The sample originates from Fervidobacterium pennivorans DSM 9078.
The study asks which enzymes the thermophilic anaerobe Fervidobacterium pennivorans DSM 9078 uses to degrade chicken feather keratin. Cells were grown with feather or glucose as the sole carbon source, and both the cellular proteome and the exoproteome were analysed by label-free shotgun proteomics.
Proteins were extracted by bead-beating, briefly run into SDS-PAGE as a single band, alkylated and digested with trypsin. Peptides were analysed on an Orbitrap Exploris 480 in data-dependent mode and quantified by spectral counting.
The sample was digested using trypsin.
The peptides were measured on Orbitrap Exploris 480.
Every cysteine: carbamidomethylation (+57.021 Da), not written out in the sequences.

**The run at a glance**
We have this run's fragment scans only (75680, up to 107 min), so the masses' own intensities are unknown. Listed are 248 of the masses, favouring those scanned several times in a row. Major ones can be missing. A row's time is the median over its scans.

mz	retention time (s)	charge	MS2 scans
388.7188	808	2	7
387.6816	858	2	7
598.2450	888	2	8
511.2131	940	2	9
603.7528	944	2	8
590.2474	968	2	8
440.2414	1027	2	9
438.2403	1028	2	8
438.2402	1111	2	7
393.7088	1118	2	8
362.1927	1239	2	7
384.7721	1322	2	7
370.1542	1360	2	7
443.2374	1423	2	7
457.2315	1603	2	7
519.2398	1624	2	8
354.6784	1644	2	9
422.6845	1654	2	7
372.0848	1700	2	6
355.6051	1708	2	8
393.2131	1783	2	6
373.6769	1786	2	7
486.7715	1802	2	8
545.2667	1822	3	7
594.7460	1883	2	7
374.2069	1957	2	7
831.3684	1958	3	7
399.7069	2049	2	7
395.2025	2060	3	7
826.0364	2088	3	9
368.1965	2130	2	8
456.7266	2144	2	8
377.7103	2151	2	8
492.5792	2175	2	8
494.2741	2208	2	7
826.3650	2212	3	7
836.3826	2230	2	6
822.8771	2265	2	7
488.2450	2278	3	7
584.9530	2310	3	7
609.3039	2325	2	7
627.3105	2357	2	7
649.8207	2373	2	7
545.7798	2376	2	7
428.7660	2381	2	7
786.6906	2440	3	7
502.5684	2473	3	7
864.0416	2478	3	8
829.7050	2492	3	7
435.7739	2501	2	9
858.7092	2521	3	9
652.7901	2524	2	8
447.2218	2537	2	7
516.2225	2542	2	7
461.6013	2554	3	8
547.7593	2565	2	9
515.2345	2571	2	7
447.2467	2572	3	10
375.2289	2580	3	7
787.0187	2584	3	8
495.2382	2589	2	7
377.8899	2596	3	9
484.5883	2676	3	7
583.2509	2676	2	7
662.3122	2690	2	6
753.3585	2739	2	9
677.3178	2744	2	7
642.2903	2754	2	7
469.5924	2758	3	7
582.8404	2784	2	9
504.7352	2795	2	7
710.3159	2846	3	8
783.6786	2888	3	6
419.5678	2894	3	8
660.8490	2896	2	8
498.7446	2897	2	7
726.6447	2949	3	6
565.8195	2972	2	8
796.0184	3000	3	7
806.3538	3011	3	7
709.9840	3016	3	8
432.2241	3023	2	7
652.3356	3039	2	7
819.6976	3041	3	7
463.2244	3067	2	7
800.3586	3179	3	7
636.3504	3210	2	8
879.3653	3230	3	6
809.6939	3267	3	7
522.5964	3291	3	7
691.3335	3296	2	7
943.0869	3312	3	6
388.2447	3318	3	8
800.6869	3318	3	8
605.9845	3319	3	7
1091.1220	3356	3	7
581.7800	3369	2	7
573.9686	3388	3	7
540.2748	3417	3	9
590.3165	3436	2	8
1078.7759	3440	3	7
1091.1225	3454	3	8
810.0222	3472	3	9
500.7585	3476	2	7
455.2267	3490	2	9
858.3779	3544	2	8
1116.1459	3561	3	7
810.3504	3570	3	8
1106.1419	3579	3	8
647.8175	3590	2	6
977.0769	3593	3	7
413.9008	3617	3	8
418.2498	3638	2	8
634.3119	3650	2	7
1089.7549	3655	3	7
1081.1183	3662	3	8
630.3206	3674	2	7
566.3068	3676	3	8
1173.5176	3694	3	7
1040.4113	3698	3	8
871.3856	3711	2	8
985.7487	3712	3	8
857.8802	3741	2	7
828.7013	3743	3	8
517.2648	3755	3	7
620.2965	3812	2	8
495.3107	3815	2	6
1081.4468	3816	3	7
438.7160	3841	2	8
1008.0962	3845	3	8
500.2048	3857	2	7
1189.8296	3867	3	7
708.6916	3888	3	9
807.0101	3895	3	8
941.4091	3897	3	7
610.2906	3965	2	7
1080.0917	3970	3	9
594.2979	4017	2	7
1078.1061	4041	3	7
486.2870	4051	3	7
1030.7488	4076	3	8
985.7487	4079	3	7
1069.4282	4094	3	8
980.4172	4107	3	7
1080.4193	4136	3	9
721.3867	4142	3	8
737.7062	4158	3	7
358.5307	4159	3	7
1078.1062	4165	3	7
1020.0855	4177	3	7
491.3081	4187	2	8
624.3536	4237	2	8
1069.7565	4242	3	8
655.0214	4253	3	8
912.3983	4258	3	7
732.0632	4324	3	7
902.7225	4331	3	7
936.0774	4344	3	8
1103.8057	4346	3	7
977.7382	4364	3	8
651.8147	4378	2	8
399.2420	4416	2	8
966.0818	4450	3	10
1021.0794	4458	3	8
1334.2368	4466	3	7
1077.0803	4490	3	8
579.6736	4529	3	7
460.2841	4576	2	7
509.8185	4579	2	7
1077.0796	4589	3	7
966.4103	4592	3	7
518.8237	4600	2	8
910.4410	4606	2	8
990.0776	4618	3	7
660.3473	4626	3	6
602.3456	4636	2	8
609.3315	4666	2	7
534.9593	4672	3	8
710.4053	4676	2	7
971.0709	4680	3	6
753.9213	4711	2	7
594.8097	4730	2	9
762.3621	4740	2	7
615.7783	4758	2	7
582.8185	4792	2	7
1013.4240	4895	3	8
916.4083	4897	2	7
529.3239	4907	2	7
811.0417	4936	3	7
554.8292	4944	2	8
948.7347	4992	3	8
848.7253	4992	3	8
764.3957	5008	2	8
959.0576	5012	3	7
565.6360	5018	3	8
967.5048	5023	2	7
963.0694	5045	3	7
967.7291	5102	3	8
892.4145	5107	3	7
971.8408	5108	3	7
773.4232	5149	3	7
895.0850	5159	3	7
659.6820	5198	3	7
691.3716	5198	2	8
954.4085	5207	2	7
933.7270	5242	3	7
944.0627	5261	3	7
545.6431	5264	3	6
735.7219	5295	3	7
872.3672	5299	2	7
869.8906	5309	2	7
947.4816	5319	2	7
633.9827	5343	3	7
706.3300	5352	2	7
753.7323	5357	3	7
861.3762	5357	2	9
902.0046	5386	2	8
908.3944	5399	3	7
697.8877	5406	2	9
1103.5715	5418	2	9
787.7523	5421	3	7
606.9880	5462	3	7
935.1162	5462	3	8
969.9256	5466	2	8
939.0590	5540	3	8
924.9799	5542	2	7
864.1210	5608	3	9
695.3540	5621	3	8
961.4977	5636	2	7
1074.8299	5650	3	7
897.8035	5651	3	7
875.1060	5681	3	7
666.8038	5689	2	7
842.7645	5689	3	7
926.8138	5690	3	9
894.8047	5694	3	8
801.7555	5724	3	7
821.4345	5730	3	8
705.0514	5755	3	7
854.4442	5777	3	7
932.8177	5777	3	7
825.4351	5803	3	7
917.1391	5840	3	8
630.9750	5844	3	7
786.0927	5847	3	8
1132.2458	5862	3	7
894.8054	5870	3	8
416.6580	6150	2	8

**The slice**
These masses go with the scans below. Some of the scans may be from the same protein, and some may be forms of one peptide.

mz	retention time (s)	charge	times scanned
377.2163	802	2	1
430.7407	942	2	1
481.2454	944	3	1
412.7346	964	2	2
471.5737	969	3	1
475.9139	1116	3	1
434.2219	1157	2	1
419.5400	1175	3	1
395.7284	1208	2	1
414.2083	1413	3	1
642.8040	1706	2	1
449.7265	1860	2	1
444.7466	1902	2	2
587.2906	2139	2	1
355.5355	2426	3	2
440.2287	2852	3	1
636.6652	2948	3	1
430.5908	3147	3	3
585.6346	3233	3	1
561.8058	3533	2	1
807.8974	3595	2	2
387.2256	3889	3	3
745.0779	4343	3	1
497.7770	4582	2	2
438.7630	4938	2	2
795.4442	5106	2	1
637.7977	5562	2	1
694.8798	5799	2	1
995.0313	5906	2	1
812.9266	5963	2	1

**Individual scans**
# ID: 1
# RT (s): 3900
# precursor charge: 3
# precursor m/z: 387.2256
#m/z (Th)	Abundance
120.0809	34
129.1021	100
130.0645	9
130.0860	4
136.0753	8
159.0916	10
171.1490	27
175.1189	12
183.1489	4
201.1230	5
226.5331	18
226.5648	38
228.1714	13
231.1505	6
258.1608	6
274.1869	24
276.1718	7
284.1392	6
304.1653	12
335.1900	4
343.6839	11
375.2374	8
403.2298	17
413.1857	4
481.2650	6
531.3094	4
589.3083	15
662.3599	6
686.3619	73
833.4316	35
Matches: {"VVKFPWEVR": "99%"}
From: Succinyl-CoA synthetase, alpha subunit (Ferpe_0306, H9UAA4)
Explained peaks: [(686.3619, "y5"), (833.4316, "y6"), (120.0809, "immonium F"), (171.1490, "a2"), (274.1869, "y2"), (403.2298, "y3"), (589.3083, "y4"), (228.1714, "internal VK"), (175.1189, "y1"), (343.6839, "y5^2"), (159.0916, "immonium W"), (375.2374, "internal VKF"), (276.1718, "internal KF"), (481.2650, "y7^2"), (284.1392, "internal PW")]

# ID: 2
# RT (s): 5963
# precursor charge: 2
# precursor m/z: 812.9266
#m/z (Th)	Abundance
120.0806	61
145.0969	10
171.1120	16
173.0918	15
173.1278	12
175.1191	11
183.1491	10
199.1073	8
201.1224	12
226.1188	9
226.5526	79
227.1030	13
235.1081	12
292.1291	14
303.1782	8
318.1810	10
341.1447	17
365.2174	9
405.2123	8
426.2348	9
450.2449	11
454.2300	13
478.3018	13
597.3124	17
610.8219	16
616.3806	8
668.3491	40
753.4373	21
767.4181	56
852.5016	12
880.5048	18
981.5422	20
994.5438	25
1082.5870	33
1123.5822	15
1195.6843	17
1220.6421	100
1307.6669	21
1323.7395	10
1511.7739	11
Matches: {"IGFSPENIVAFFAGR": "99%"}
From: Succinyl-CoA synthetase, alpha subunit (Ferpe_0306, H9UAA4)
Explained peaks: [(1220.6421, "y11"), (120.0806, "immonium F"), (767.4181, "y7"), (668.3491, "y6"), (994.5438, "y9"), (1307.6669, "y12"), (880.5048, "y8"), (341.1447, "internal PEN"), (597.3124, "y5"), (610.8219, "y11^2"), (171.1120, "b2"), (1123.5822, "y10"), (292.1291, "internal GFS"), (227.1030, "internal PE"), (454.2300, "internal PENI"), (235.1081, "internal FS"), (175.1191, "y1"), (1511.7739, "y14"), (450.2449, "y4"), (318.1810, "b3"), (303.1782, "y3"), (199.1073, "internal PE-CO"), (405.2123, "b4")]

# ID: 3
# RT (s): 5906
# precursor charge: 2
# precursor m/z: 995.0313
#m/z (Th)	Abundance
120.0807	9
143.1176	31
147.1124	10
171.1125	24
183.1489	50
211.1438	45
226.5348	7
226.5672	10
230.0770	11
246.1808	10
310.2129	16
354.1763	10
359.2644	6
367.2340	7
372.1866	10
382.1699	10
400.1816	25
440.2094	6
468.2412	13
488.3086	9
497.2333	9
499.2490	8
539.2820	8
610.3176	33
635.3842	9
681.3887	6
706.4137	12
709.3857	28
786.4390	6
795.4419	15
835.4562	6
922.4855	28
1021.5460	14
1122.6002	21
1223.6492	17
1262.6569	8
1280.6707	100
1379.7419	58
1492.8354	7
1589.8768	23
Matches: {"GLGGDPIVGTTVSEAFEIVK": "99%"}
From: Succinyl-CoA synthetase, alpha subunit (Ferpe_0306, H9UAA4)
Explained peaks: [(1280.6707, "y12"), (1379.7419, "y13"), (183.1489, "internal PI-CO"), (211.1438, "internal PI"), (610.3176, "b7"), (143.1176, "a2"), (922.4855, "y8"), (709.3857, "b8"), (400.1816, "b5"), (171.1125, "b2"), (1589.8768, "y15"), (1122.6002, "y10"), (1223.6492, "y11"), (310.2129, "internal PIV"), (795.4419, "y15^2"), (1021.5460, "y9"), (706.4137, "y6"), (230.0770, "internal GGD"), (246.1808, "y2"), (372.1866, "a5"), (147.1124, "y1"), (382.1699, "b5-H2O"), (497.2333, "b6"), (488.3086, "y4"), (120.0807, "immonium F"), (1262.6569, "y12-H2O"), (1492.8354, "y14"), (367.2340, "internal PIVG"), (681.3887, "a8"), (835.4562, "y7"), (359.2644, "y3"), (786.4390, "y15-H2O^2")]

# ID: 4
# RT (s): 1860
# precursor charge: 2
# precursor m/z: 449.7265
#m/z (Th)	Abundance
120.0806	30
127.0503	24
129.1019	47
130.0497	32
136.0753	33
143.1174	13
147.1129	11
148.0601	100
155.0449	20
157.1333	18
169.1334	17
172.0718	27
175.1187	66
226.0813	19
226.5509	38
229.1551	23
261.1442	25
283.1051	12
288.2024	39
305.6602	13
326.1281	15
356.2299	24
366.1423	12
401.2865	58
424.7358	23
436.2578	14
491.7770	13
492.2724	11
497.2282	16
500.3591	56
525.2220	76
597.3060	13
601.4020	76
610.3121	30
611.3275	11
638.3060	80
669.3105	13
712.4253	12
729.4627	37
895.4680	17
Matches: {"MGHAGAIIE": "98%"}
From: Succinyl-CoA synthetase, alpha subunit (Ferpe_0306, H9UAA4)
Explained peaks: [(148.0601, "y1"), (638.3060, "b7"), (525.2220, "b6"), (130.0497, "y1-H2O"), (610.3121, "a7"), (261.1442, "y2"), (497.2282, "a6"), (326.1281, "b3")]

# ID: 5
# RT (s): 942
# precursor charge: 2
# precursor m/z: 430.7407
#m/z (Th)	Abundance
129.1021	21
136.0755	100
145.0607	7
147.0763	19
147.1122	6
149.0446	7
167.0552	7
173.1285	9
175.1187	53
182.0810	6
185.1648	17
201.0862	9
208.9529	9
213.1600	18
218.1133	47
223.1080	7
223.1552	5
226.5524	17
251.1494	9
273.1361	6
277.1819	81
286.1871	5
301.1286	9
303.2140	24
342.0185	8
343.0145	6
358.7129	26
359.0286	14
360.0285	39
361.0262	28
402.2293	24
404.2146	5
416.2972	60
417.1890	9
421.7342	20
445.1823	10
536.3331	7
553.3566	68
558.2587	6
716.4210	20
Matches: {"GSYHLKR": "99%"}
From: Succinyl-CoA synthetase, alpha subunit (Ferpe_0306, H9UAA4)
Explained peaks: [(136.0755, "immonium Y"), (277.1819, "y4^2"), (553.3566, "y4"), (416.2972, "y3"), (175.1187, "y1"), (358.7129, "y5^2"), (303.2140, "y2"), (402.2293, "y6^2"), (421.7342, "precursor-H2O^2"), (716.4210, "y5"), (445.1823, "b4"), (417.1890, "a4"), (251.1494, "internal HL"), (301.1286, "internal YH"), (145.0607, "b2"), (536.3331, "y4-NH3"), (273.1361, "internal YH-CO"), (223.1552, "internal HL-CO"), (286.1871, "y2-NH3")]

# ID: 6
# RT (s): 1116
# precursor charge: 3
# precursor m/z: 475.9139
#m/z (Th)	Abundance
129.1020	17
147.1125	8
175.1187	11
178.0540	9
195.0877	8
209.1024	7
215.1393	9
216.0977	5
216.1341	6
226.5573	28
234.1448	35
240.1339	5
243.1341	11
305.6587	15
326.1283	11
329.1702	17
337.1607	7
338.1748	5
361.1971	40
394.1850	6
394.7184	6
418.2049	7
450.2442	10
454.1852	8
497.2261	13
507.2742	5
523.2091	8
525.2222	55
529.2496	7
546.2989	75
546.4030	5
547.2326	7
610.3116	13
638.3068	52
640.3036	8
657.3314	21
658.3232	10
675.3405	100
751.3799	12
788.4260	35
Against scan 4, this peptide measures about 527.28 Da heavier. Shared peaks include scan 4's b3, b6 and b7. Shifted by that mass: that scan's y1 to 675.3405 (y6 here), y2 to 788.4260 (y7 here).
Matches: {"MGHAGAIIEGERGK": "99%"}
From: Succinyl-CoA synthetase, alpha subunit (Ferpe_0306, H9UAA4)
Explained peaks: [(675.3405, "y6"), (546.2989, "y5"), (525.2222, "b6"), (638.3068, "b7"), (788.4260, "y7"), (657.3314, "y6-H2O"), (329.1702, "y6-H2O^2"), (129.1020, "y1-H2O"), (610.3116, "a7"), (497.2261, "a6"), (326.1283, "b3"), (243.1341, "internal IE"), (215.1393, "internal IE-CO"), (147.1125, "y1"), (454.1852, "b5"), (195.0877, "internal GH"), (337.1607, "internal HAGA"), (209.1024, "internal HA"), (394.7184, "y7^2"), (338.1748, "y6^2")]

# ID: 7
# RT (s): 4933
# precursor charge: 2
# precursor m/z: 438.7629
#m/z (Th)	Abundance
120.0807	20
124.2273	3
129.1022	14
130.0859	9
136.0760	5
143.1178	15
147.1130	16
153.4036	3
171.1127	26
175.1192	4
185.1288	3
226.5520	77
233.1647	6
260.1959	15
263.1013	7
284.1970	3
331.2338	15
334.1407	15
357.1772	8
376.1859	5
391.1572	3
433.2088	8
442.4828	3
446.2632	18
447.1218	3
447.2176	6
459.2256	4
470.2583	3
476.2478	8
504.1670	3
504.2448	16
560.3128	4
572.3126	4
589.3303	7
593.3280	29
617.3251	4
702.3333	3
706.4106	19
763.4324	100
Matches: {"IGLFDALK": "99%"}
From: Pyridoxal 5'-phosphate synthase subunit PdxT (pdxT, H9UEX7)
Explained peaks: [(763.4324, "y7"), (593.3280, "y5"), (171.1127, "b2"), (120.0807, "immonium F"), (706.4106, "y6"), (446.2632, "y4"), (147.1130, "y1"), (260.1959, "y2"), (334.1407, "internal FDA"), (143.1178, "a2"), (331.2338, "y3"), (129.1022, "y1-H2O"), (130.0859, "y1-NH3"), (433.2088, "internal GLFD"), (263.1013, "internal FD"), (589.3303, "a6"), (376.1859, "internal LFD"), (617.3251, "b6"), (185.1288, "internal AL"), (284.1970, "b3")]

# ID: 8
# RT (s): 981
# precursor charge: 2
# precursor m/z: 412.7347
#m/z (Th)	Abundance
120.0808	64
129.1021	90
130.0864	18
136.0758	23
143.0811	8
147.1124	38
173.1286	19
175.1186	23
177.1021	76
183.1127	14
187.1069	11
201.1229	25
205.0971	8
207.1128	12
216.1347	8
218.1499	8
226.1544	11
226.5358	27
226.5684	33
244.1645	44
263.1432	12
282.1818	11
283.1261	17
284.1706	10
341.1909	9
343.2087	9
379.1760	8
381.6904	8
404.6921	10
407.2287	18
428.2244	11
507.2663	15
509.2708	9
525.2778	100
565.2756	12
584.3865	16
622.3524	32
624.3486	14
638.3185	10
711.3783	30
Matches: {"ISVPSGHK": "99%"}
From: Serine hydrolase (FSH1) (Ferpe_0578, H9UB17)
Explained peaks: [(525.2778, "y5"), (129.1021, "y1-H2O"), (147.1124, "y1"), (711.3783, "y7"), (201.1229, "b2"), (173.1286, "a2"), (130.0864, "y1-NH3"), (507.2663, "y5-H2O"), (183.1127, "b2-H2O"), (624.3486, "y6"), (263.1432, "y5^2"), (282.1818, "b3-H2O"), (428.2244, "y4"), (284.1706, "y2"), (341.1909, "y3")]

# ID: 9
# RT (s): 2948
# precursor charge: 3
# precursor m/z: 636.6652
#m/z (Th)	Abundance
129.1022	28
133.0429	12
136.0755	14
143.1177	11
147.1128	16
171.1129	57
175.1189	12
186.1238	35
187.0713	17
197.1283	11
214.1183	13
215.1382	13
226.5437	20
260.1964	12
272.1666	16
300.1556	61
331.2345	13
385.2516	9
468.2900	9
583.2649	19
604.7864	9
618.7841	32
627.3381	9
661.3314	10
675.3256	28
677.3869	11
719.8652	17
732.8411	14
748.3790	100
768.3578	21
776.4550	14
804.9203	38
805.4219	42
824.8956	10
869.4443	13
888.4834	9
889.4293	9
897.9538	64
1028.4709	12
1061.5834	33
Matches: {"IGEIGGEDEVRGVEHAIK": "80%", "IGEIGGEDEVRGVEHALK": "15%"}
From: Succinyl-CoA synthetase, alpha subunit (Ferpe_0306, H9UAA4)
Explained peaks under the best match: [(748.3790, "y14^2"), (897.9538, "y17^2"), (300.1556, "b3"), (171.1129, "b2"), (805.4219, "y15^2 13C"), (804.9203, "y15^2"), (129.1022, "y1-H2O"), (719.8652, "y13^2"), (187.0713, "internal GE"), (147.1128, "y1"), (331.2345, "y3"), (869.4443, "y16^2"), (260.1964, "y2"), (143.1177, "a2"), (824.8956, "b16^2"), (468.2900, "y4")]

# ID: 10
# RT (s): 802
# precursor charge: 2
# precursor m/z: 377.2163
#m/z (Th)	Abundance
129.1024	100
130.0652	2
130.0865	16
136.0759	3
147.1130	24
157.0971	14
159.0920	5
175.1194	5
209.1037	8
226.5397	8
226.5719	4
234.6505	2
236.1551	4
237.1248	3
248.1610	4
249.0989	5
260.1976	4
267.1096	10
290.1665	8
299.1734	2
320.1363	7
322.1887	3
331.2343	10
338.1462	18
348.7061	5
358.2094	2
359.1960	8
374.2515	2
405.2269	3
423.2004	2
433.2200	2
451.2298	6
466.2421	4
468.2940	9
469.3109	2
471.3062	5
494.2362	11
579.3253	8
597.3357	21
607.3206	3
Matches: {"GVEHAIK": "50%", "GVEHALK": "50%"}
From: Succinyl-CoA synthetase, alpha subunit (Ferpe_0306, H9UAA4)
Explained peaks under the best match: [(129.1024, "a2"), (147.1130, "y1"), (597.3357, "y5"), (338.1462, "internal EHA"), (130.0865, "y1-NH3"), (157.0971, "b2"), (494.2362, "b5"), (267.1096, "internal EH"), (331.2343, "y3"), (468.2940, "y4"), (579.3253, "y5-H2O"), (290.1665, "y5-H2O^2"), (209.1037, "internal HA"), (320.1363, "internal EHA-H2O"), (451.2298, "internal EHAI"), (348.7061, "y6^2"), (249.0989, "internal EH-H2O"), (466.2421, "a5"), (260.1976, "y2"), (607.3206, "b6"), (322.1887, "internal HAI"), (234.6505, "y4^2"), (423.2004, "b4"), (299.1734, "y5^2")]

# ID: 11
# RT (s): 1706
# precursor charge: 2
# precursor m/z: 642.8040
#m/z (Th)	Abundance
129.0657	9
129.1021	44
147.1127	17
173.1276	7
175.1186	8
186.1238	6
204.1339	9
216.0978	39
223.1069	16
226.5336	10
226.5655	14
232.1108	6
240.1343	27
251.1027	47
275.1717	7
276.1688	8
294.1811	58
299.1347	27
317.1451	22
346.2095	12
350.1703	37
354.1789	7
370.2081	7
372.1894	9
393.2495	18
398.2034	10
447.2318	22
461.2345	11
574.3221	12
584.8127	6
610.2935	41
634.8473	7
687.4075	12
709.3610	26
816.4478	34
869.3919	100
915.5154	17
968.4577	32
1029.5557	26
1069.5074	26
Matches: {"TNTVCVYGGTGR": "99%"}
From: Succinyl-CoA synthetase, alpha subunit (Ferpe_0306, H9UAA4)
Explained peaks: [(869.3919, "y8"), (610.2935, "y6"), (216.0978, "b2"), (968.4577, "y9"), (299.1347, "b3-H2O"), (709.3610, "y7"), (1069.5074, "y10"), (447.2318, "y5"), (317.1451, "b3"), (398.2034, "b4-H2O"), (175.1186, "y1")]

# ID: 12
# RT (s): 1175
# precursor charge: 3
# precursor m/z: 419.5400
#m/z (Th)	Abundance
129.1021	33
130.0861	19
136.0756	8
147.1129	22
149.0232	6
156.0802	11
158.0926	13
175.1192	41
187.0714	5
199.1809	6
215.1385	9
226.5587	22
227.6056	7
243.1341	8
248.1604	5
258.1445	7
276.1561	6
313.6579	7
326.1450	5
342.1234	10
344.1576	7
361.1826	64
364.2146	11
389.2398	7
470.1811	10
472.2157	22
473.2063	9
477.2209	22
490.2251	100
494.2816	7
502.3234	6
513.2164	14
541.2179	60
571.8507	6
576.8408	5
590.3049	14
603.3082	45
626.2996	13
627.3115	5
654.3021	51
Matches: {"M(+15.99)GHAGAIIEGER": "99%"}
From: Succinyl-CoA synthetase, alpha subunit (Ferpe_0306, H9UAA4)
Explained peaks: [(490.2251, "y4"), (361.1826, "y3"), (541.2179, "b6"), (654.3021, "b7"), (603.3082, "y5"), (175.1192, "y1"), (477.2209, "b6-CH4SO"), (472.2157, "y4-H2O"), (590.3049, "b7-CH4SO"), (158.0926, "y1-NH3"), (470.1811, "b5"), (342.1234, "b3"), (215.1385, "internal IE-CO"), (243.1341, "internal IE"), (344.1576, "y3-NH3"), (187.0714, "internal EG")]

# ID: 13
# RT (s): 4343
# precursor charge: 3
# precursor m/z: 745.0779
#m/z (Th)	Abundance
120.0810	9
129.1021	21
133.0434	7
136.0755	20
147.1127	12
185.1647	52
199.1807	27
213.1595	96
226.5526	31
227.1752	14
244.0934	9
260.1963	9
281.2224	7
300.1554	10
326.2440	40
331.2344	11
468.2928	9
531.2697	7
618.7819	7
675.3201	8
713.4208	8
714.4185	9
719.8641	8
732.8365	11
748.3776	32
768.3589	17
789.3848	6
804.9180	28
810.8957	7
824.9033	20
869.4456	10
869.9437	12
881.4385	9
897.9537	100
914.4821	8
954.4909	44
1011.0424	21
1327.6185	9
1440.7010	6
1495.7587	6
Matches: {"VLLIGEIGGEDEVRGVEHAIK": "50%", "VLLIGEIGGEDEVRGVEHALK": "50%"}
From: Succinyl-CoA synthetase, alpha subunit (Ferpe_0306, H9UAA4)
Explained peaks under the best match: [(897.9537, "y17^2"), (213.1595, "b2"), (185.1647, "a2"), (954.4909, "y18^2"), (326.2440, "b3"), (748.3776, "y14^2"), (804.9180, "y15^2"), (199.1807, "internal LL-CO"), (1011.0424, "y19^2"), (129.1021, "y1-H2O"), (227.1752, "internal LL"), (869.9437, "y16^2 13C"), (147.1127, "y1"), (331.2344, "y3"), (300.1554, "internal IGE"), (869.4456, "y16^2"), (260.1963, "y2"), (468.2928, "y4"), (244.0934, "internal GGE"), (719.8641, "y13^2"), (1495.7587, "y14")]

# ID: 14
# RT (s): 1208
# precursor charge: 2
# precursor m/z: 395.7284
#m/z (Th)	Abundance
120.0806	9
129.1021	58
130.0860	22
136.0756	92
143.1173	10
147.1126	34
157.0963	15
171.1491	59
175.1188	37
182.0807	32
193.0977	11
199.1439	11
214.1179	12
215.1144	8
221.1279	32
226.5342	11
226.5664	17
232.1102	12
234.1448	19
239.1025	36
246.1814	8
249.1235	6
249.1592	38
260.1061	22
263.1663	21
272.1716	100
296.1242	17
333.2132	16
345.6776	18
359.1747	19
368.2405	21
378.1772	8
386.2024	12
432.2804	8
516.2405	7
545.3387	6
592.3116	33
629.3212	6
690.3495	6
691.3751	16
Matches: {"VVCVVSK": "99%"}
From: Succinyl-CoA synthetase, alpha subunit (Ferpe_0306, H9UAA4)
Explained peaks: [(171.1491, "a2"), (129.1021, "y1-H2O"), (147.1126, "y1"), (592.3116, "y5"), (130.0860, "y1-NH3"), (234.1448, "y2"), (359.1747, "b3"), (691.3751, "y6"), (333.2132, "y3"), (199.1439, "b2"), (432.2804, "y4")]

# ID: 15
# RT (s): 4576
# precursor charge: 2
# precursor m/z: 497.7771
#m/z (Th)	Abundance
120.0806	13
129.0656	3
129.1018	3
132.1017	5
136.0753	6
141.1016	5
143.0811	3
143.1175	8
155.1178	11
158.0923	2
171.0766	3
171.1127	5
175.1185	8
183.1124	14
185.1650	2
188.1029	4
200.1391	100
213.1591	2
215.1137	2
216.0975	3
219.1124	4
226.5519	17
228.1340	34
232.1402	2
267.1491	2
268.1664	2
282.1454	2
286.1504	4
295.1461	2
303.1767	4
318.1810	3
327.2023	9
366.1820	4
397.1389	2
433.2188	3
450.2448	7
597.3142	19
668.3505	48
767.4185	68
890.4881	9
Against scan 2, the neutral mass is about 630.30 Da lighter. Recurring here: scan 2's y1, y3, y4, y5, y6 and y7.
Matches: {"NIVAFFAGR": "99%"}
From: Succinyl-CoA synthetase, alpha subunit (Ferpe_0306, H9UAA4)
Explained peaks: [(200.1391, "a2"), (767.4185, "y7"), (668.3505, "y6"), (228.1340, "b2"), (597.3142, "y5"), (120.0806, "immonium F"), (327.2023, "b3"), (143.1175, "internal VA-CO"), (175.1185, "y1"), (450.2448, "y4"), (171.1127, "internal VA"), (303.1767, "y3"), (366.1820, "internal AFF"), (286.1504, "y3-NH3"), (219.1124, "internal AF"), (433.2188, "y4-NH3"), (129.0656, "internal AG"), (318.1810, "internal VAF"), (185.1650, "internal IV-CO"), (232.1402, "y2"), (158.0923, "y1-NH3"), (267.1491, "internal FF-CO"), (215.1137, "y2-NH3"), (295.1461, "internal FF"), (213.1591, "internal IV")]

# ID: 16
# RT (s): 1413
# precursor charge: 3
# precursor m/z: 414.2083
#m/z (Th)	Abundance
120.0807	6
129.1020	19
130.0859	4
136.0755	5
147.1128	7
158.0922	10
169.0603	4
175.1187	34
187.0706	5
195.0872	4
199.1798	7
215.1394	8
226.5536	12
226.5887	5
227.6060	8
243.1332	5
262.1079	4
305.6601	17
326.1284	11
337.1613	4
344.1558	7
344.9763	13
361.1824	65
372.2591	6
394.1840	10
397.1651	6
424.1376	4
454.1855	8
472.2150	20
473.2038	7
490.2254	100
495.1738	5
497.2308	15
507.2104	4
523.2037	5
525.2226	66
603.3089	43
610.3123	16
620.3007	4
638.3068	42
Against scan 12, this peptide measures about 16.00 Da lighter. The peaks in common include that scan's y1, y3, y4 and y5. Moved by the same mass: that scan's b3 to 326.1284, b5 to 454.1855, b6 to 525.2226, b7 to 638.3068.
Matches: {"MGHAGAIIEGER": "99%"}
From: Succinyl-CoA synthetase, alpha subunit (Ferpe_0306, H9UAA4)
Explained peaks: [(490.2254, "y4"), (525.2226, "b6"), (361.1824, "y3"), (603.3089, "y5"), (638.3068, "b7"), (175.1187, "y1"), (472.2150, "y4-H2O"), (610.3123, "a7"), (497.2308, "a6"), (326.1284, "b3"), (158.0922, "y1-NH3"), (454.1855, "b5"), (215.1394, "internal IE-CO"), (344.1558, "y3-NH3"), (397.1651, "b4"), (187.0706, "internal EG"), (243.1332, "internal IE"), (507.2104, "b6-H2O"), (620.3007, "b7-H2O"), (169.0603, "internal EG-H2O"), (337.1613, "internal HAGA"), (195.0872, "internal GH")]

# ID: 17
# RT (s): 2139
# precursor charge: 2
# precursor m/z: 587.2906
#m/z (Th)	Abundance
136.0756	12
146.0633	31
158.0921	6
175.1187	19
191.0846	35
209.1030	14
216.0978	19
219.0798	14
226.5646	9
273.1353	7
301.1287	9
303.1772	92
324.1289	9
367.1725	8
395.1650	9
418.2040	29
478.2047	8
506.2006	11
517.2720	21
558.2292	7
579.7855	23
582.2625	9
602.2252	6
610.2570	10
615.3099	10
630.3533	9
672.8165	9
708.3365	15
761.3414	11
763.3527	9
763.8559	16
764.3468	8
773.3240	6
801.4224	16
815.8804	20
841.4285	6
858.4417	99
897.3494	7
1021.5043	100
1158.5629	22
Matches: {"IGEIGGEDEVR": "60%"}
From: Succinyl-CoA synthetase, alpha subunit (Ferpe_0306, H9UAA4), if the peptide is right
Explained peaks: [(175.1187, "y1"), (761.3414, "y7"), (158.0921, "y1-NH3")]

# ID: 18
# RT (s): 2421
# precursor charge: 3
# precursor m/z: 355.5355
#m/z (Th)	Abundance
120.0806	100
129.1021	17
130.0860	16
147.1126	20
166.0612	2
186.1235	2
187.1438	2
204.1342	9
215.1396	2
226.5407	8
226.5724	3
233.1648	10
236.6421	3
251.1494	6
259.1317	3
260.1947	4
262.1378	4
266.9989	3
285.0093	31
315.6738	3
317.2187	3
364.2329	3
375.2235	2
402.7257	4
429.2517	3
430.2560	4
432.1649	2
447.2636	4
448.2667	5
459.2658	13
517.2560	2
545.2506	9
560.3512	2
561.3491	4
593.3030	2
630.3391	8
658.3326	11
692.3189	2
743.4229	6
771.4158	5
Matches: {"FLRDCLIK": "99%"}
From: Serine hydrolase (FSH1) (Ferpe_0578, H9UB17)
Explained peaks: [(120.0806, "immonium F"), (147.1126, "y1"), (129.1021, "y1-H2O"), (130.0860, "y1-NH3"), (459.2658, "y7^2"), (233.1648, "a2"), (545.2506, "internal LRDC"), (402.7257, "y6^2"), (260.1947, "y2"), (692.3189, "b5"), (187.1438, "y3^2"), (432.1649, "internal RDC")]

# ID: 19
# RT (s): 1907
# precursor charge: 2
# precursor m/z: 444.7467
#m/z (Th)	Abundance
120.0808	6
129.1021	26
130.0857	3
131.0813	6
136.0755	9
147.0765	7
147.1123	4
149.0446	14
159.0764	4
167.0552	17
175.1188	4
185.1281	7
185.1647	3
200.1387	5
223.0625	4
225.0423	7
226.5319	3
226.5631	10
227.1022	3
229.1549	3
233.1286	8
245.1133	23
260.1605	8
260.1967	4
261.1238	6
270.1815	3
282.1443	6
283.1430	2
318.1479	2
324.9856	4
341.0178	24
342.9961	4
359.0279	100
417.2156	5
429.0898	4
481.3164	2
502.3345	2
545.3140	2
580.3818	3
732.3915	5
Matches: {"VKVGIM(+15.99)PE": "40%"}
From: Succinyl-CoA synthetase, alpha subunit (Ferpe_0306, H9UAA4), if the peptide is right
Explained peaks: [(245.1133, "y2"), (580.3818, "b6-CH4SO"), (227.1022, "y2-H2O")]

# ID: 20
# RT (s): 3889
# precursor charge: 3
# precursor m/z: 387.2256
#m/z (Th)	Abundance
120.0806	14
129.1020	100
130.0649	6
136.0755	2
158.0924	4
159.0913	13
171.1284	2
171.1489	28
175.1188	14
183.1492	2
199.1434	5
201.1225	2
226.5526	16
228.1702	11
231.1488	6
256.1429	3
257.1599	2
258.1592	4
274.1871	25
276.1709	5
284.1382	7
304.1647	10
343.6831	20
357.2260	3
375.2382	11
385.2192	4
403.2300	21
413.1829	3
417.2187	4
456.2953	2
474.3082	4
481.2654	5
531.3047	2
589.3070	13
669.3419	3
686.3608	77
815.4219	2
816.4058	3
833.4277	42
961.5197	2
The same precursor as scan 1 and at about the same time. Recurring here: scan 1's y1, y2, y3, y4, y5, y5^2, y6 and y7^2.
Matches: {"VVKFPWEVR": "99%"}
From: Succinyl-CoA synthetase, alpha subunit (Ferpe_0306, H9UAA4)
Explained peaks: [(686.3608, "y5"), (833.4277, "y6"), (171.1489, "a2"), (274.1871, "y2"), (403.2300, "y3"), (343.6831, "y5^2"), (120.0806, "immonium F"), (175.1188, "y1"), (589.3070, "y4"), (159.0913, "immonium W"), (375.2382, "internal VKF"), (228.1702, "internal VK"), (284.1382, "internal PW"), (481.2654, "y7^2"), (276.1709, "internal KF"), (199.1434, "b2"), (474.3082, "b4"), (417.2187, "y6^2"), (158.0924, "y1-NH3"), (385.2192, "y3-H2O"), (256.1429, "internal PW-CO"), (413.1829, "internal PWE"), (816.4058, "y6-NH3"), (669.3419, "y5-NH3"), (961.5197, "y7"), (815.4219, "y6-H2O"), (456.2953, "b4-H2O"), (257.1599, "y2-NH3")]

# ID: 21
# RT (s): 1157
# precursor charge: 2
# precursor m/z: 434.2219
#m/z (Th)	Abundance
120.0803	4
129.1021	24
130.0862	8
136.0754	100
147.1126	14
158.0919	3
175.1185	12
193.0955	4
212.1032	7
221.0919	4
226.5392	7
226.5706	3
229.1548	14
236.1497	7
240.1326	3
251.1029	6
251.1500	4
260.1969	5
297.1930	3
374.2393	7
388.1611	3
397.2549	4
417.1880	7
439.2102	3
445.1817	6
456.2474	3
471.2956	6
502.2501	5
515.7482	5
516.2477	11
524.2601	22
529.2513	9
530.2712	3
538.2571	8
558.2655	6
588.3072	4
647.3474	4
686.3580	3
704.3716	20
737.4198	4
Matches: {"YGSYHLK": "99%"}
From: Succinyl-CoA synthetase, alpha subunit (Ferpe_0306, H9UAA4)
Explained peaks: [(136.0754, "immonium Y"), (129.1021, "y1-H2O"), (704.3716, "y6"), (147.1126, "y1"), (130.0862, "y1-NH3"), (251.1029, "internal SY"), (445.1817, "internal GSYH"), (260.1969, "y2"), (397.2549, "y3"), (193.0955, "a2"), (647.3474, "y5"), (221.0919, "b2"), (251.1500, "internal HL"), (686.3580, "y6-H2O"), (388.1611, "internal SYH")]

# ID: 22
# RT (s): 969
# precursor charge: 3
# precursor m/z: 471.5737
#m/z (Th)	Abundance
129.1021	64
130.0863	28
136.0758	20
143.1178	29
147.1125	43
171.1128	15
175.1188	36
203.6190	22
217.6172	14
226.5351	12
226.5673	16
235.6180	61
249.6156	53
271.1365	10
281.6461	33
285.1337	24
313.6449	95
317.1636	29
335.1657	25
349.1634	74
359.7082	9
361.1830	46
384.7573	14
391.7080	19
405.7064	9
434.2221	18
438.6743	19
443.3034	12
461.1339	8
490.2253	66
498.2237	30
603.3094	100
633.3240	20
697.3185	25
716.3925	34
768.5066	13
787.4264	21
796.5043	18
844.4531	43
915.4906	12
Against scan 12, the neutral mass is about 156.10 Da heavier. The peaks in common include that scan's y1, y3, y4 and y5. Shifted by that mass: scan 12's b3 to 498.2237 (b4 here), b6 to 697.3185 (b7 here).
Matches: {"RM(+15.99)GHAGAIIEGER": "99%"}
From: Succinyl-CoA synthetase, alpha subunit (Ferpe_0306, H9UAA4)
Explained peaks: [(603.3094, "y5"), (313.6449, "b6^2"), (349.1634, "b7^2"), (490.2253, "y4"), (249.6156, "b4^2"), (361.1830, "y3"), (844.4531, "y8"), (175.1188, "y1"), (716.3925, "y6"), (498.2237, "b4"), (697.3185, "b7"), (285.1337, "b5^2"), (787.4264, "y7"), (633.3240, "b7-CH4SO"), (434.2221, "b4-CH4SO"), (915.4906, "y9"), (405.7064, "b8^2")]

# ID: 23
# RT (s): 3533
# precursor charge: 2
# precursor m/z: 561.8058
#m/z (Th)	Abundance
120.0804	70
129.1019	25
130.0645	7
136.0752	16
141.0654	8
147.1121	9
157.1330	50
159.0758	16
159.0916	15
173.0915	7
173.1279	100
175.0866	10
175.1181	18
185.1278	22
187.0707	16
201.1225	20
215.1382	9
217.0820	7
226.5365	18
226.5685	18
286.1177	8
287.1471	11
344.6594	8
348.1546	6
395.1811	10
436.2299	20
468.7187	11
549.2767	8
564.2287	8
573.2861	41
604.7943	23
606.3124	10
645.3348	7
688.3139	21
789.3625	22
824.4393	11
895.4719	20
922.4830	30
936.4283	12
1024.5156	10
Matches: none found

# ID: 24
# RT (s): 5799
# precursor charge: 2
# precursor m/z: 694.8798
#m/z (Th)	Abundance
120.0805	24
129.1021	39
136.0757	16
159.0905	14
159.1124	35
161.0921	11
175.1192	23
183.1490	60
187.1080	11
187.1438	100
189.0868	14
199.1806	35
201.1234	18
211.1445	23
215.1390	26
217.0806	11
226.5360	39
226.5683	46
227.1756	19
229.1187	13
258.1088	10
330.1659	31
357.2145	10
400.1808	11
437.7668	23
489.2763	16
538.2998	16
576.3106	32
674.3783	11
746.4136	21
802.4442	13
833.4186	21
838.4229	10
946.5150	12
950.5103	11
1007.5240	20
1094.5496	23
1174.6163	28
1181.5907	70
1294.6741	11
Matches: {"TIDLLETLEDVK": "90%"}
From: Serine hydrolase (FSH1) (Ferpe_0578, H9UB17)
Explained peaks: [(187.1438, "a2"), (129.1021, "y1-H2O"), (330.1659, "b3"), (1174.6163, "y10"), (215.1390, "b2"), (833.4186, "y7"), (946.5150, "y8")]

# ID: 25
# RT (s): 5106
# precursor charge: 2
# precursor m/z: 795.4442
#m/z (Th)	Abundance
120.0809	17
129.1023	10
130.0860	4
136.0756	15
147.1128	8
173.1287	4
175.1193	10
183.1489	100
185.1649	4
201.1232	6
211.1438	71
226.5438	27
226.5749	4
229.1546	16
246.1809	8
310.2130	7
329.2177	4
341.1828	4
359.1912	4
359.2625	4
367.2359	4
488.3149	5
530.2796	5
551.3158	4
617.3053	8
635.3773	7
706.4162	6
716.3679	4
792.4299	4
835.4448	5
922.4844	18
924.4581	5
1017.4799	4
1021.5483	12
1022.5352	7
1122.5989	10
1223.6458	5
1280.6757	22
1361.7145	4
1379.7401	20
Against scan 3, this peptide measures about 399.17 Da lighter. Recurring here: that scan's y6, y7, y8, y9, y10, y11, y12 and y13. Moved by the same mass: scan 3's b7 to 211.1438 (b2 here), b8 to 310.2130 (b3 here).
Matches: {"PIVGTTVSEAFEIVK": "99%"}
From: Succinyl-CoA synthetase, alpha subunit (Ferpe_0306, H9UAA4)
Explained peaks: [(183.1489, "a2"), (211.1438, "b2"), (1280.6757, "y12"), (1379.7401, "y13"), (922.4844, "y8"), (120.0809, "immonium F"), (229.1546, "y2-NH3"), (1021.5483, "y9"), (129.1023, "y1-H2O"), (1122.5989, "y10"), (246.1809, "y2"), (147.1128, "y1"), (310.2130, "b3"), (635.3773, "y5"), (706.4162, "y6"), (201.1232, "internal TV"), (835.4448, "y7"), (488.3149, "y4"), (1223.6458, "y11"), (359.2625, "y3"), (367.2359, "b4"), (359.1912, "internal VGTT"), (173.1287, "internal TV-CO"), (130.0860, "y1-NH3"), (1361.7145, "y13-H2O"), (551.3158, "b6-H2O")]

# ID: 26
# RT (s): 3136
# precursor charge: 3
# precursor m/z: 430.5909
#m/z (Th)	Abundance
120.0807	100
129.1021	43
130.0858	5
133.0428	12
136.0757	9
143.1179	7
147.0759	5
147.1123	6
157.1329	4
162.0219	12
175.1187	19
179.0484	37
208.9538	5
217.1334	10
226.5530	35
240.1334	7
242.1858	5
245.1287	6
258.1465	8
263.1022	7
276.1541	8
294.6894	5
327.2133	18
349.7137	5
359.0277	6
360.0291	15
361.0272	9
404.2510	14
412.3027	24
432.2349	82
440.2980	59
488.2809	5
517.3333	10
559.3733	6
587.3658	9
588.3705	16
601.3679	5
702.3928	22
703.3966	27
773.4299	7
Matches: {"RIGLFDALKEK": "99%"}
From: Pyridoxal 5'-phosphate synthase subunit PdxT (pdxT, H9UEX7)
Explained peaks: [(120.0807, "immonium F"), (440.2980, "b4"), (129.1021, "y1-H2O"), (703.3966, "y6"), (412.3027, "a4"), (702.3928, "b6"), (327.2133, "b3"), (588.3705, "y5"), (404.2510, "y3"), (517.3333, "y4"), (587.3658, "b5"), (258.1465, "y2-H2O"), (276.1541, "y2"), (263.1022, "internal FD"), (773.4299, "b7"), (147.1123, "y1"), (559.3733, "a5"), (130.0858, "y1-NH3"), (294.6894, "y5^2"), (242.1858, "internal LK")]

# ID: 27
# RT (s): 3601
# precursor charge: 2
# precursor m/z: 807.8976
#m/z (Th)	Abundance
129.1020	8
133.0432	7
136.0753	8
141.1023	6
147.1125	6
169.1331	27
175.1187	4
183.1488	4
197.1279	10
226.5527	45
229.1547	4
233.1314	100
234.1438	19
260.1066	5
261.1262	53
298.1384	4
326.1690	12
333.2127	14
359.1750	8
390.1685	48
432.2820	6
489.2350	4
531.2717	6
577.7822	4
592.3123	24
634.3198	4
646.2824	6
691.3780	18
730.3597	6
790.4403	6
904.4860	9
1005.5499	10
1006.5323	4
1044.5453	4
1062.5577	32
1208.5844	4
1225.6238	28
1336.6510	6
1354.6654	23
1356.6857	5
Relative to scan 14, this peptide measures about 824.34 Da heavier. Recurring here: scan 14's y1, y2, y3, y4, y5 and y6.
Matches: {"M(+15.99)IEYGTNVVCVVSK": "99%"}
From: Succinyl-CoA synthetase, alpha subunit (Ferpe_0306, H9UAA4)
Explained peaks: [(233.1314, "a2"), (261.1262, "b2"), (390.1685, "b3"), (1062.5577, "y10"), (1225.6238, "y11"), (592.3123, "y5"), (1354.6654, "y12"), (234.1438, "y2"), (691.3780, "y6"), (333.2127, "y3"), (326.1690, "b3-CH4SO"), (197.1279, "b2-CH4SO"), (904.4860, "y8"), (359.1750, "internal VVC"), (129.1020, "y1-H2O"), (136.0753, "immonium Y"), (133.0432, "immonium C(cam)"), (790.4403, "y7"), (147.1125, "y1"), (432.2820, "y4"), (1336.6510, "y12-H2O"), (260.1066, "internal VC"), (1044.5453, "y10-H2O"), (489.2350, "b4-CH4SO"), (1208.5844, "y11-NH3")]

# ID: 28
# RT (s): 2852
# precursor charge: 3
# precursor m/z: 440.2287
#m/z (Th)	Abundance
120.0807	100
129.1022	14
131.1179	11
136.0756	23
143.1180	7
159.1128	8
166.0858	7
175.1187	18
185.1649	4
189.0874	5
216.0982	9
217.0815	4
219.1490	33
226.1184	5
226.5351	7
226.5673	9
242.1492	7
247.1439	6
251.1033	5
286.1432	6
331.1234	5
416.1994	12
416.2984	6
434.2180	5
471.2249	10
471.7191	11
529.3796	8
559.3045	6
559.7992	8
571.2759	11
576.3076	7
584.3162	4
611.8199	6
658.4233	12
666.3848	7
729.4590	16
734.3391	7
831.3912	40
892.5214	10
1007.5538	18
Matches: {"FVIQPYHMQR": "99%"}
From: Serine hydrolase (FSH1) (Ferpe_0578, H9UB17)
Explained peaks: [(120.0807, "immonium F"), (831.3912, "y6"), (219.1490, "a2"), (136.0756, "immonium Y"), (175.1187, "y1"), (416.1994, "y6^2"), (471.7191, "y7-NH3^2"), (571.2759, "y4"), (734.3391, "y5"), (242.1492, "internal IQ"), (247.1439, "b2"), (286.1432, "y4^2"), (434.2180, "y3"), (226.1184, "internal QP")]

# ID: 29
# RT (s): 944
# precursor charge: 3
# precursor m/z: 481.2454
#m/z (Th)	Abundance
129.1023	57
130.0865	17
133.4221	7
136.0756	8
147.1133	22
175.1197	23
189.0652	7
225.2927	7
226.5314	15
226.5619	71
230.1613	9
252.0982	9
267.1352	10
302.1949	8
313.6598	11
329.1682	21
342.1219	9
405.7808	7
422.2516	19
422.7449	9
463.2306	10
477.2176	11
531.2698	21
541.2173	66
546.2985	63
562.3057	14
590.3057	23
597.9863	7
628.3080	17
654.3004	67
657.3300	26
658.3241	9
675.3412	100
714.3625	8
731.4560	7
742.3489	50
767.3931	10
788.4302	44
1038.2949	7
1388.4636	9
Relative to scan 6, this peptide measures about 15.99 Da heavier. Recurring here: that scan's y1, y5, y6 and y7. Shifted by that mass: that scan's b3 to 342.1219, b6 to 541.2173, b7 to 654.3004.
Matches: {"M(+15.99)GHAGAIIEGERGK": "90%"}
From: Succinyl-CoA synthetase, alpha subunit (Ferpe_0306, H9UAA4)
Explained peaks: [(675.3412, "y6"), (654.3004, "b7"), (541.2173, "b6"), (546.2985, "y5"), (129.1023, "y1-H2O"), (788.4302, "y7"), (657.3300, "y6-H2O"), (590.3057, "b7-CH4SO"), (147.1133, "y1"), (329.1682, "y6-H2O^2"), (130.0865, "y1-NH3"), (477.2176, "b6-CH4SO"), (767.3931, "b8"), (658.3241, "y6-NH3"), (342.1219, "b3")]

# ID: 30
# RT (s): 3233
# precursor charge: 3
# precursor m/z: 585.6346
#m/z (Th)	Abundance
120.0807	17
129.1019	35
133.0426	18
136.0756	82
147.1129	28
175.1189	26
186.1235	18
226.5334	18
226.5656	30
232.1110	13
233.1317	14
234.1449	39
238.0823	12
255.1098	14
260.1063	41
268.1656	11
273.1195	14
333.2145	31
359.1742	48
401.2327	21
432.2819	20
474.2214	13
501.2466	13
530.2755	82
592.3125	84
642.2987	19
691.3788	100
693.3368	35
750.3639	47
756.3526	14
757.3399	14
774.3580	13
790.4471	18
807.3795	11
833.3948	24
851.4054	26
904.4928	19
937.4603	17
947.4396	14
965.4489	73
Compared with scan 14, this peptide measures about 964.44 Da heavier. Recurring here: that scan's y1, y2, y3, y4, y5 and y6.
Matches: {"RMIEYGTNVVCVVSK": "99%"}
From: Succinyl-CoA synthetase, alpha subunit (Ferpe_0306, H9UAA4)
Explained peaks: [(691.3788, "y6"), (592.3125, "y5"), (530.2755, "b4"), (136.0756, "immonium Y"), (965.4489, "b8"), (359.1742, "internal VVC"), (750.3639, "b6"), (260.1063, "internal VC"), (234.1449, "y2"), (129.1019, "y1-H2O"), (693.3368, "b5"), (333.2145, "y3"), (147.1129, "y1"), (851.4054, "b7"), (833.3948, "b7-H2O"), (401.2327, "b3"), (432.2819, "y4"), (904.4928, "y8"), (790.4471, "y7"), (133.0426, "immonium C(cam)"), (937.4603, "a8"), (255.1098, "internal GTN-H2O"), (273.1195, "internal GTN"), (947.4396, "b8-H2O"), (474.2214, "b8-H2O^2"), (232.1110, "internal VC-CO")]

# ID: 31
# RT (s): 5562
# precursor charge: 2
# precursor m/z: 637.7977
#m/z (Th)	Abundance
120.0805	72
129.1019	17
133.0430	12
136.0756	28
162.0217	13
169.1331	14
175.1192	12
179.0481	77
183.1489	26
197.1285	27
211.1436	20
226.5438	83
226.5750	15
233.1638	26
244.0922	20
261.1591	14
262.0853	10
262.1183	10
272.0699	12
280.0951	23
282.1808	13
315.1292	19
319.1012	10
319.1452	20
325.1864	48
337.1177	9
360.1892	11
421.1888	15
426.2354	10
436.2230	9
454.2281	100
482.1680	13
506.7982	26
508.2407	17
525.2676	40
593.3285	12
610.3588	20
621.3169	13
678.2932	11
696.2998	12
Matches: {"IFNGFPVYGTC": "99%"}
From: Pyridoxal 5'-phosphate synthase subunit PdxT (pdxT, H9UEX7)
Explained peaks: [(179.0481, "y1"), (120.0805, "immonium F"), (136.0756, "immonium Y"), (233.1638, "a2"), (280.0951, "y2"), (261.1591, "b2"), (482.1680, "y4-H2O"), (696.2998, "y6"), (133.0430, "immonium C(cam)"), (360.1892, "internal PVY"), (678.2932, "y6-H2O"), (262.0853, "y2-H2O"), (337.1177, "y3")]

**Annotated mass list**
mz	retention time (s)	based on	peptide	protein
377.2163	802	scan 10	GVEHAIK (I or L uncertain)	Succinyl-CoA synthetase, alpha subunit (H9UAA4)
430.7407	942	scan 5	GSYHLKR	Succinyl-CoA synthetase, alpha subunit (H9UAA4)
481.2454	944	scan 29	M(+15.99)GHAGAIIEGERGK	Succinyl-CoA synthetase, alpha subunit (H9UAA4)
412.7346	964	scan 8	ISVPSGHK	Serine hydrolase (FSH1) (H9UB17)
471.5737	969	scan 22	RM(+15.99)GHAGAIIEGER	Succinyl-CoA synthetase, alpha subunit (H9UAA4)
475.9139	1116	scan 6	MGHAGAIIEGERGK	Succinyl-CoA synthetase, alpha subunit (H9UAA4)
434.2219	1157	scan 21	YGSYHLK	Succinyl-CoA synthetase, alpha subunit (H9UAA4)
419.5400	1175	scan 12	M(+15.99)GHAGAIIEGER	Succinyl-CoA synthetase, alpha subunit (H9UAA4)
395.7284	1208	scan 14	VVCVVSK	Succinyl-CoA synthetase, alpha subunit (H9UAA4)
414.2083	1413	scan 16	MGHAGAIIEGER	Succinyl-CoA synthetase, alpha subunit (H9UAA4)
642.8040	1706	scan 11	TNTVCVYGGTGR	Succinyl-CoA synthetase, alpha subunit (H9UAA4)
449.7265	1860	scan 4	MGHAGAIIE	Succinyl-CoA synthetase, alpha subunit (H9UAA4)
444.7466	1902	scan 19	VKVGIM(+15.99)PE (only a guess)	Succinyl-CoA synthetase, alpha subunit (H9UAA4), if the peptide is right
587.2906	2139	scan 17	IGEIGGEDEVR (uncertain)	Succinyl-CoA synthetase, alpha subunit (H9UAA4), if the peptide is right
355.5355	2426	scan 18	FLRDCLIK	Serine hydrolase (FSH1) (H9UB17)
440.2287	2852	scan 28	FVIQPYHMQR	Serine hydrolase (FSH1) (H9UB17)
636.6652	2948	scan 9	IGEIGGEDEVRGVEHAIK (I or L uncertain)	Succinyl-CoA synthetase, alpha subunit (H9UAA4)
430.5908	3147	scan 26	RIGLFDALKEK	pdxT
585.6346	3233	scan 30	RMIEYGTNVVCVVSK	Succinyl-CoA synthetase, alpha subunit (H9UAA4)
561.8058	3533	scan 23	unassigned	-
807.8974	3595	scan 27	M(+15.99)IEYGTNVVCVVSK	Succinyl-CoA synthetase, alpha subunit (H9UAA4)
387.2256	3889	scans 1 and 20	VVKFPWEVR	Succinyl-CoA synthetase, alpha subunit (H9UAA4)
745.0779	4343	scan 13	VLLIGEIGGEDEVRGVEHAIK (I or L uncertain)	Succinyl-CoA synthetase, alpha subunit (H9UAA4)
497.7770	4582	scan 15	NIVAFFAGR	Succinyl-CoA synthetase, alpha subunit (H9UAA4)
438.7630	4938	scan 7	IGLFDALK	pdxT
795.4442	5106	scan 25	PIVGTTVSEAFEIVK	Succinyl-CoA synthetase, alpha subunit (H9UAA4)
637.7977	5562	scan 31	IFNGFPVYGTC	pdxT
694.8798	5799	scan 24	TIDLLETLEDVK	Serine hydrolase (FSH1) (H9UB17)
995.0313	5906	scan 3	GLGGDPIVGTTVSEAFEIVK	Succinyl-CoA synthetase, alpha subunit (H9UAA4)
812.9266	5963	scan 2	IGFSPENIVAFFAGR	Succinyl-CoA synthetase, alpha subunit (H9UAA4)

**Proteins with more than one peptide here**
- Scans 1, 2, 3, 4, 5, 6, 9, 10, 11, 12, 13, 14, 15, 16, 20, 21, 22, 25, 27, 29 and 30: 18 peptides of Succinyl-CoA synthetase, alpha subunit (Ferpe_0306, H9UAA4). These scans cover residues 5-38, 172-191, 198-233, 240-254 and 269-277 of its 282 residues. Scans 17 and 19 may belong here too.
- Scans 7, 26 and 31: 3 peptides of Pyridoxal 5'-phosphate synthase subunit PdxT (pdxT, H9UEX7). These scans cover residues 57-78 of its 192 residues.
- Scans 8, 18, 24 and 28: 4 peptides of Serine hydrolase (FSH1) (Ferpe_0578, H9UB17). These scans cover residues 85-94, 127-138, 280-287 and 303-310 of its 321 residues.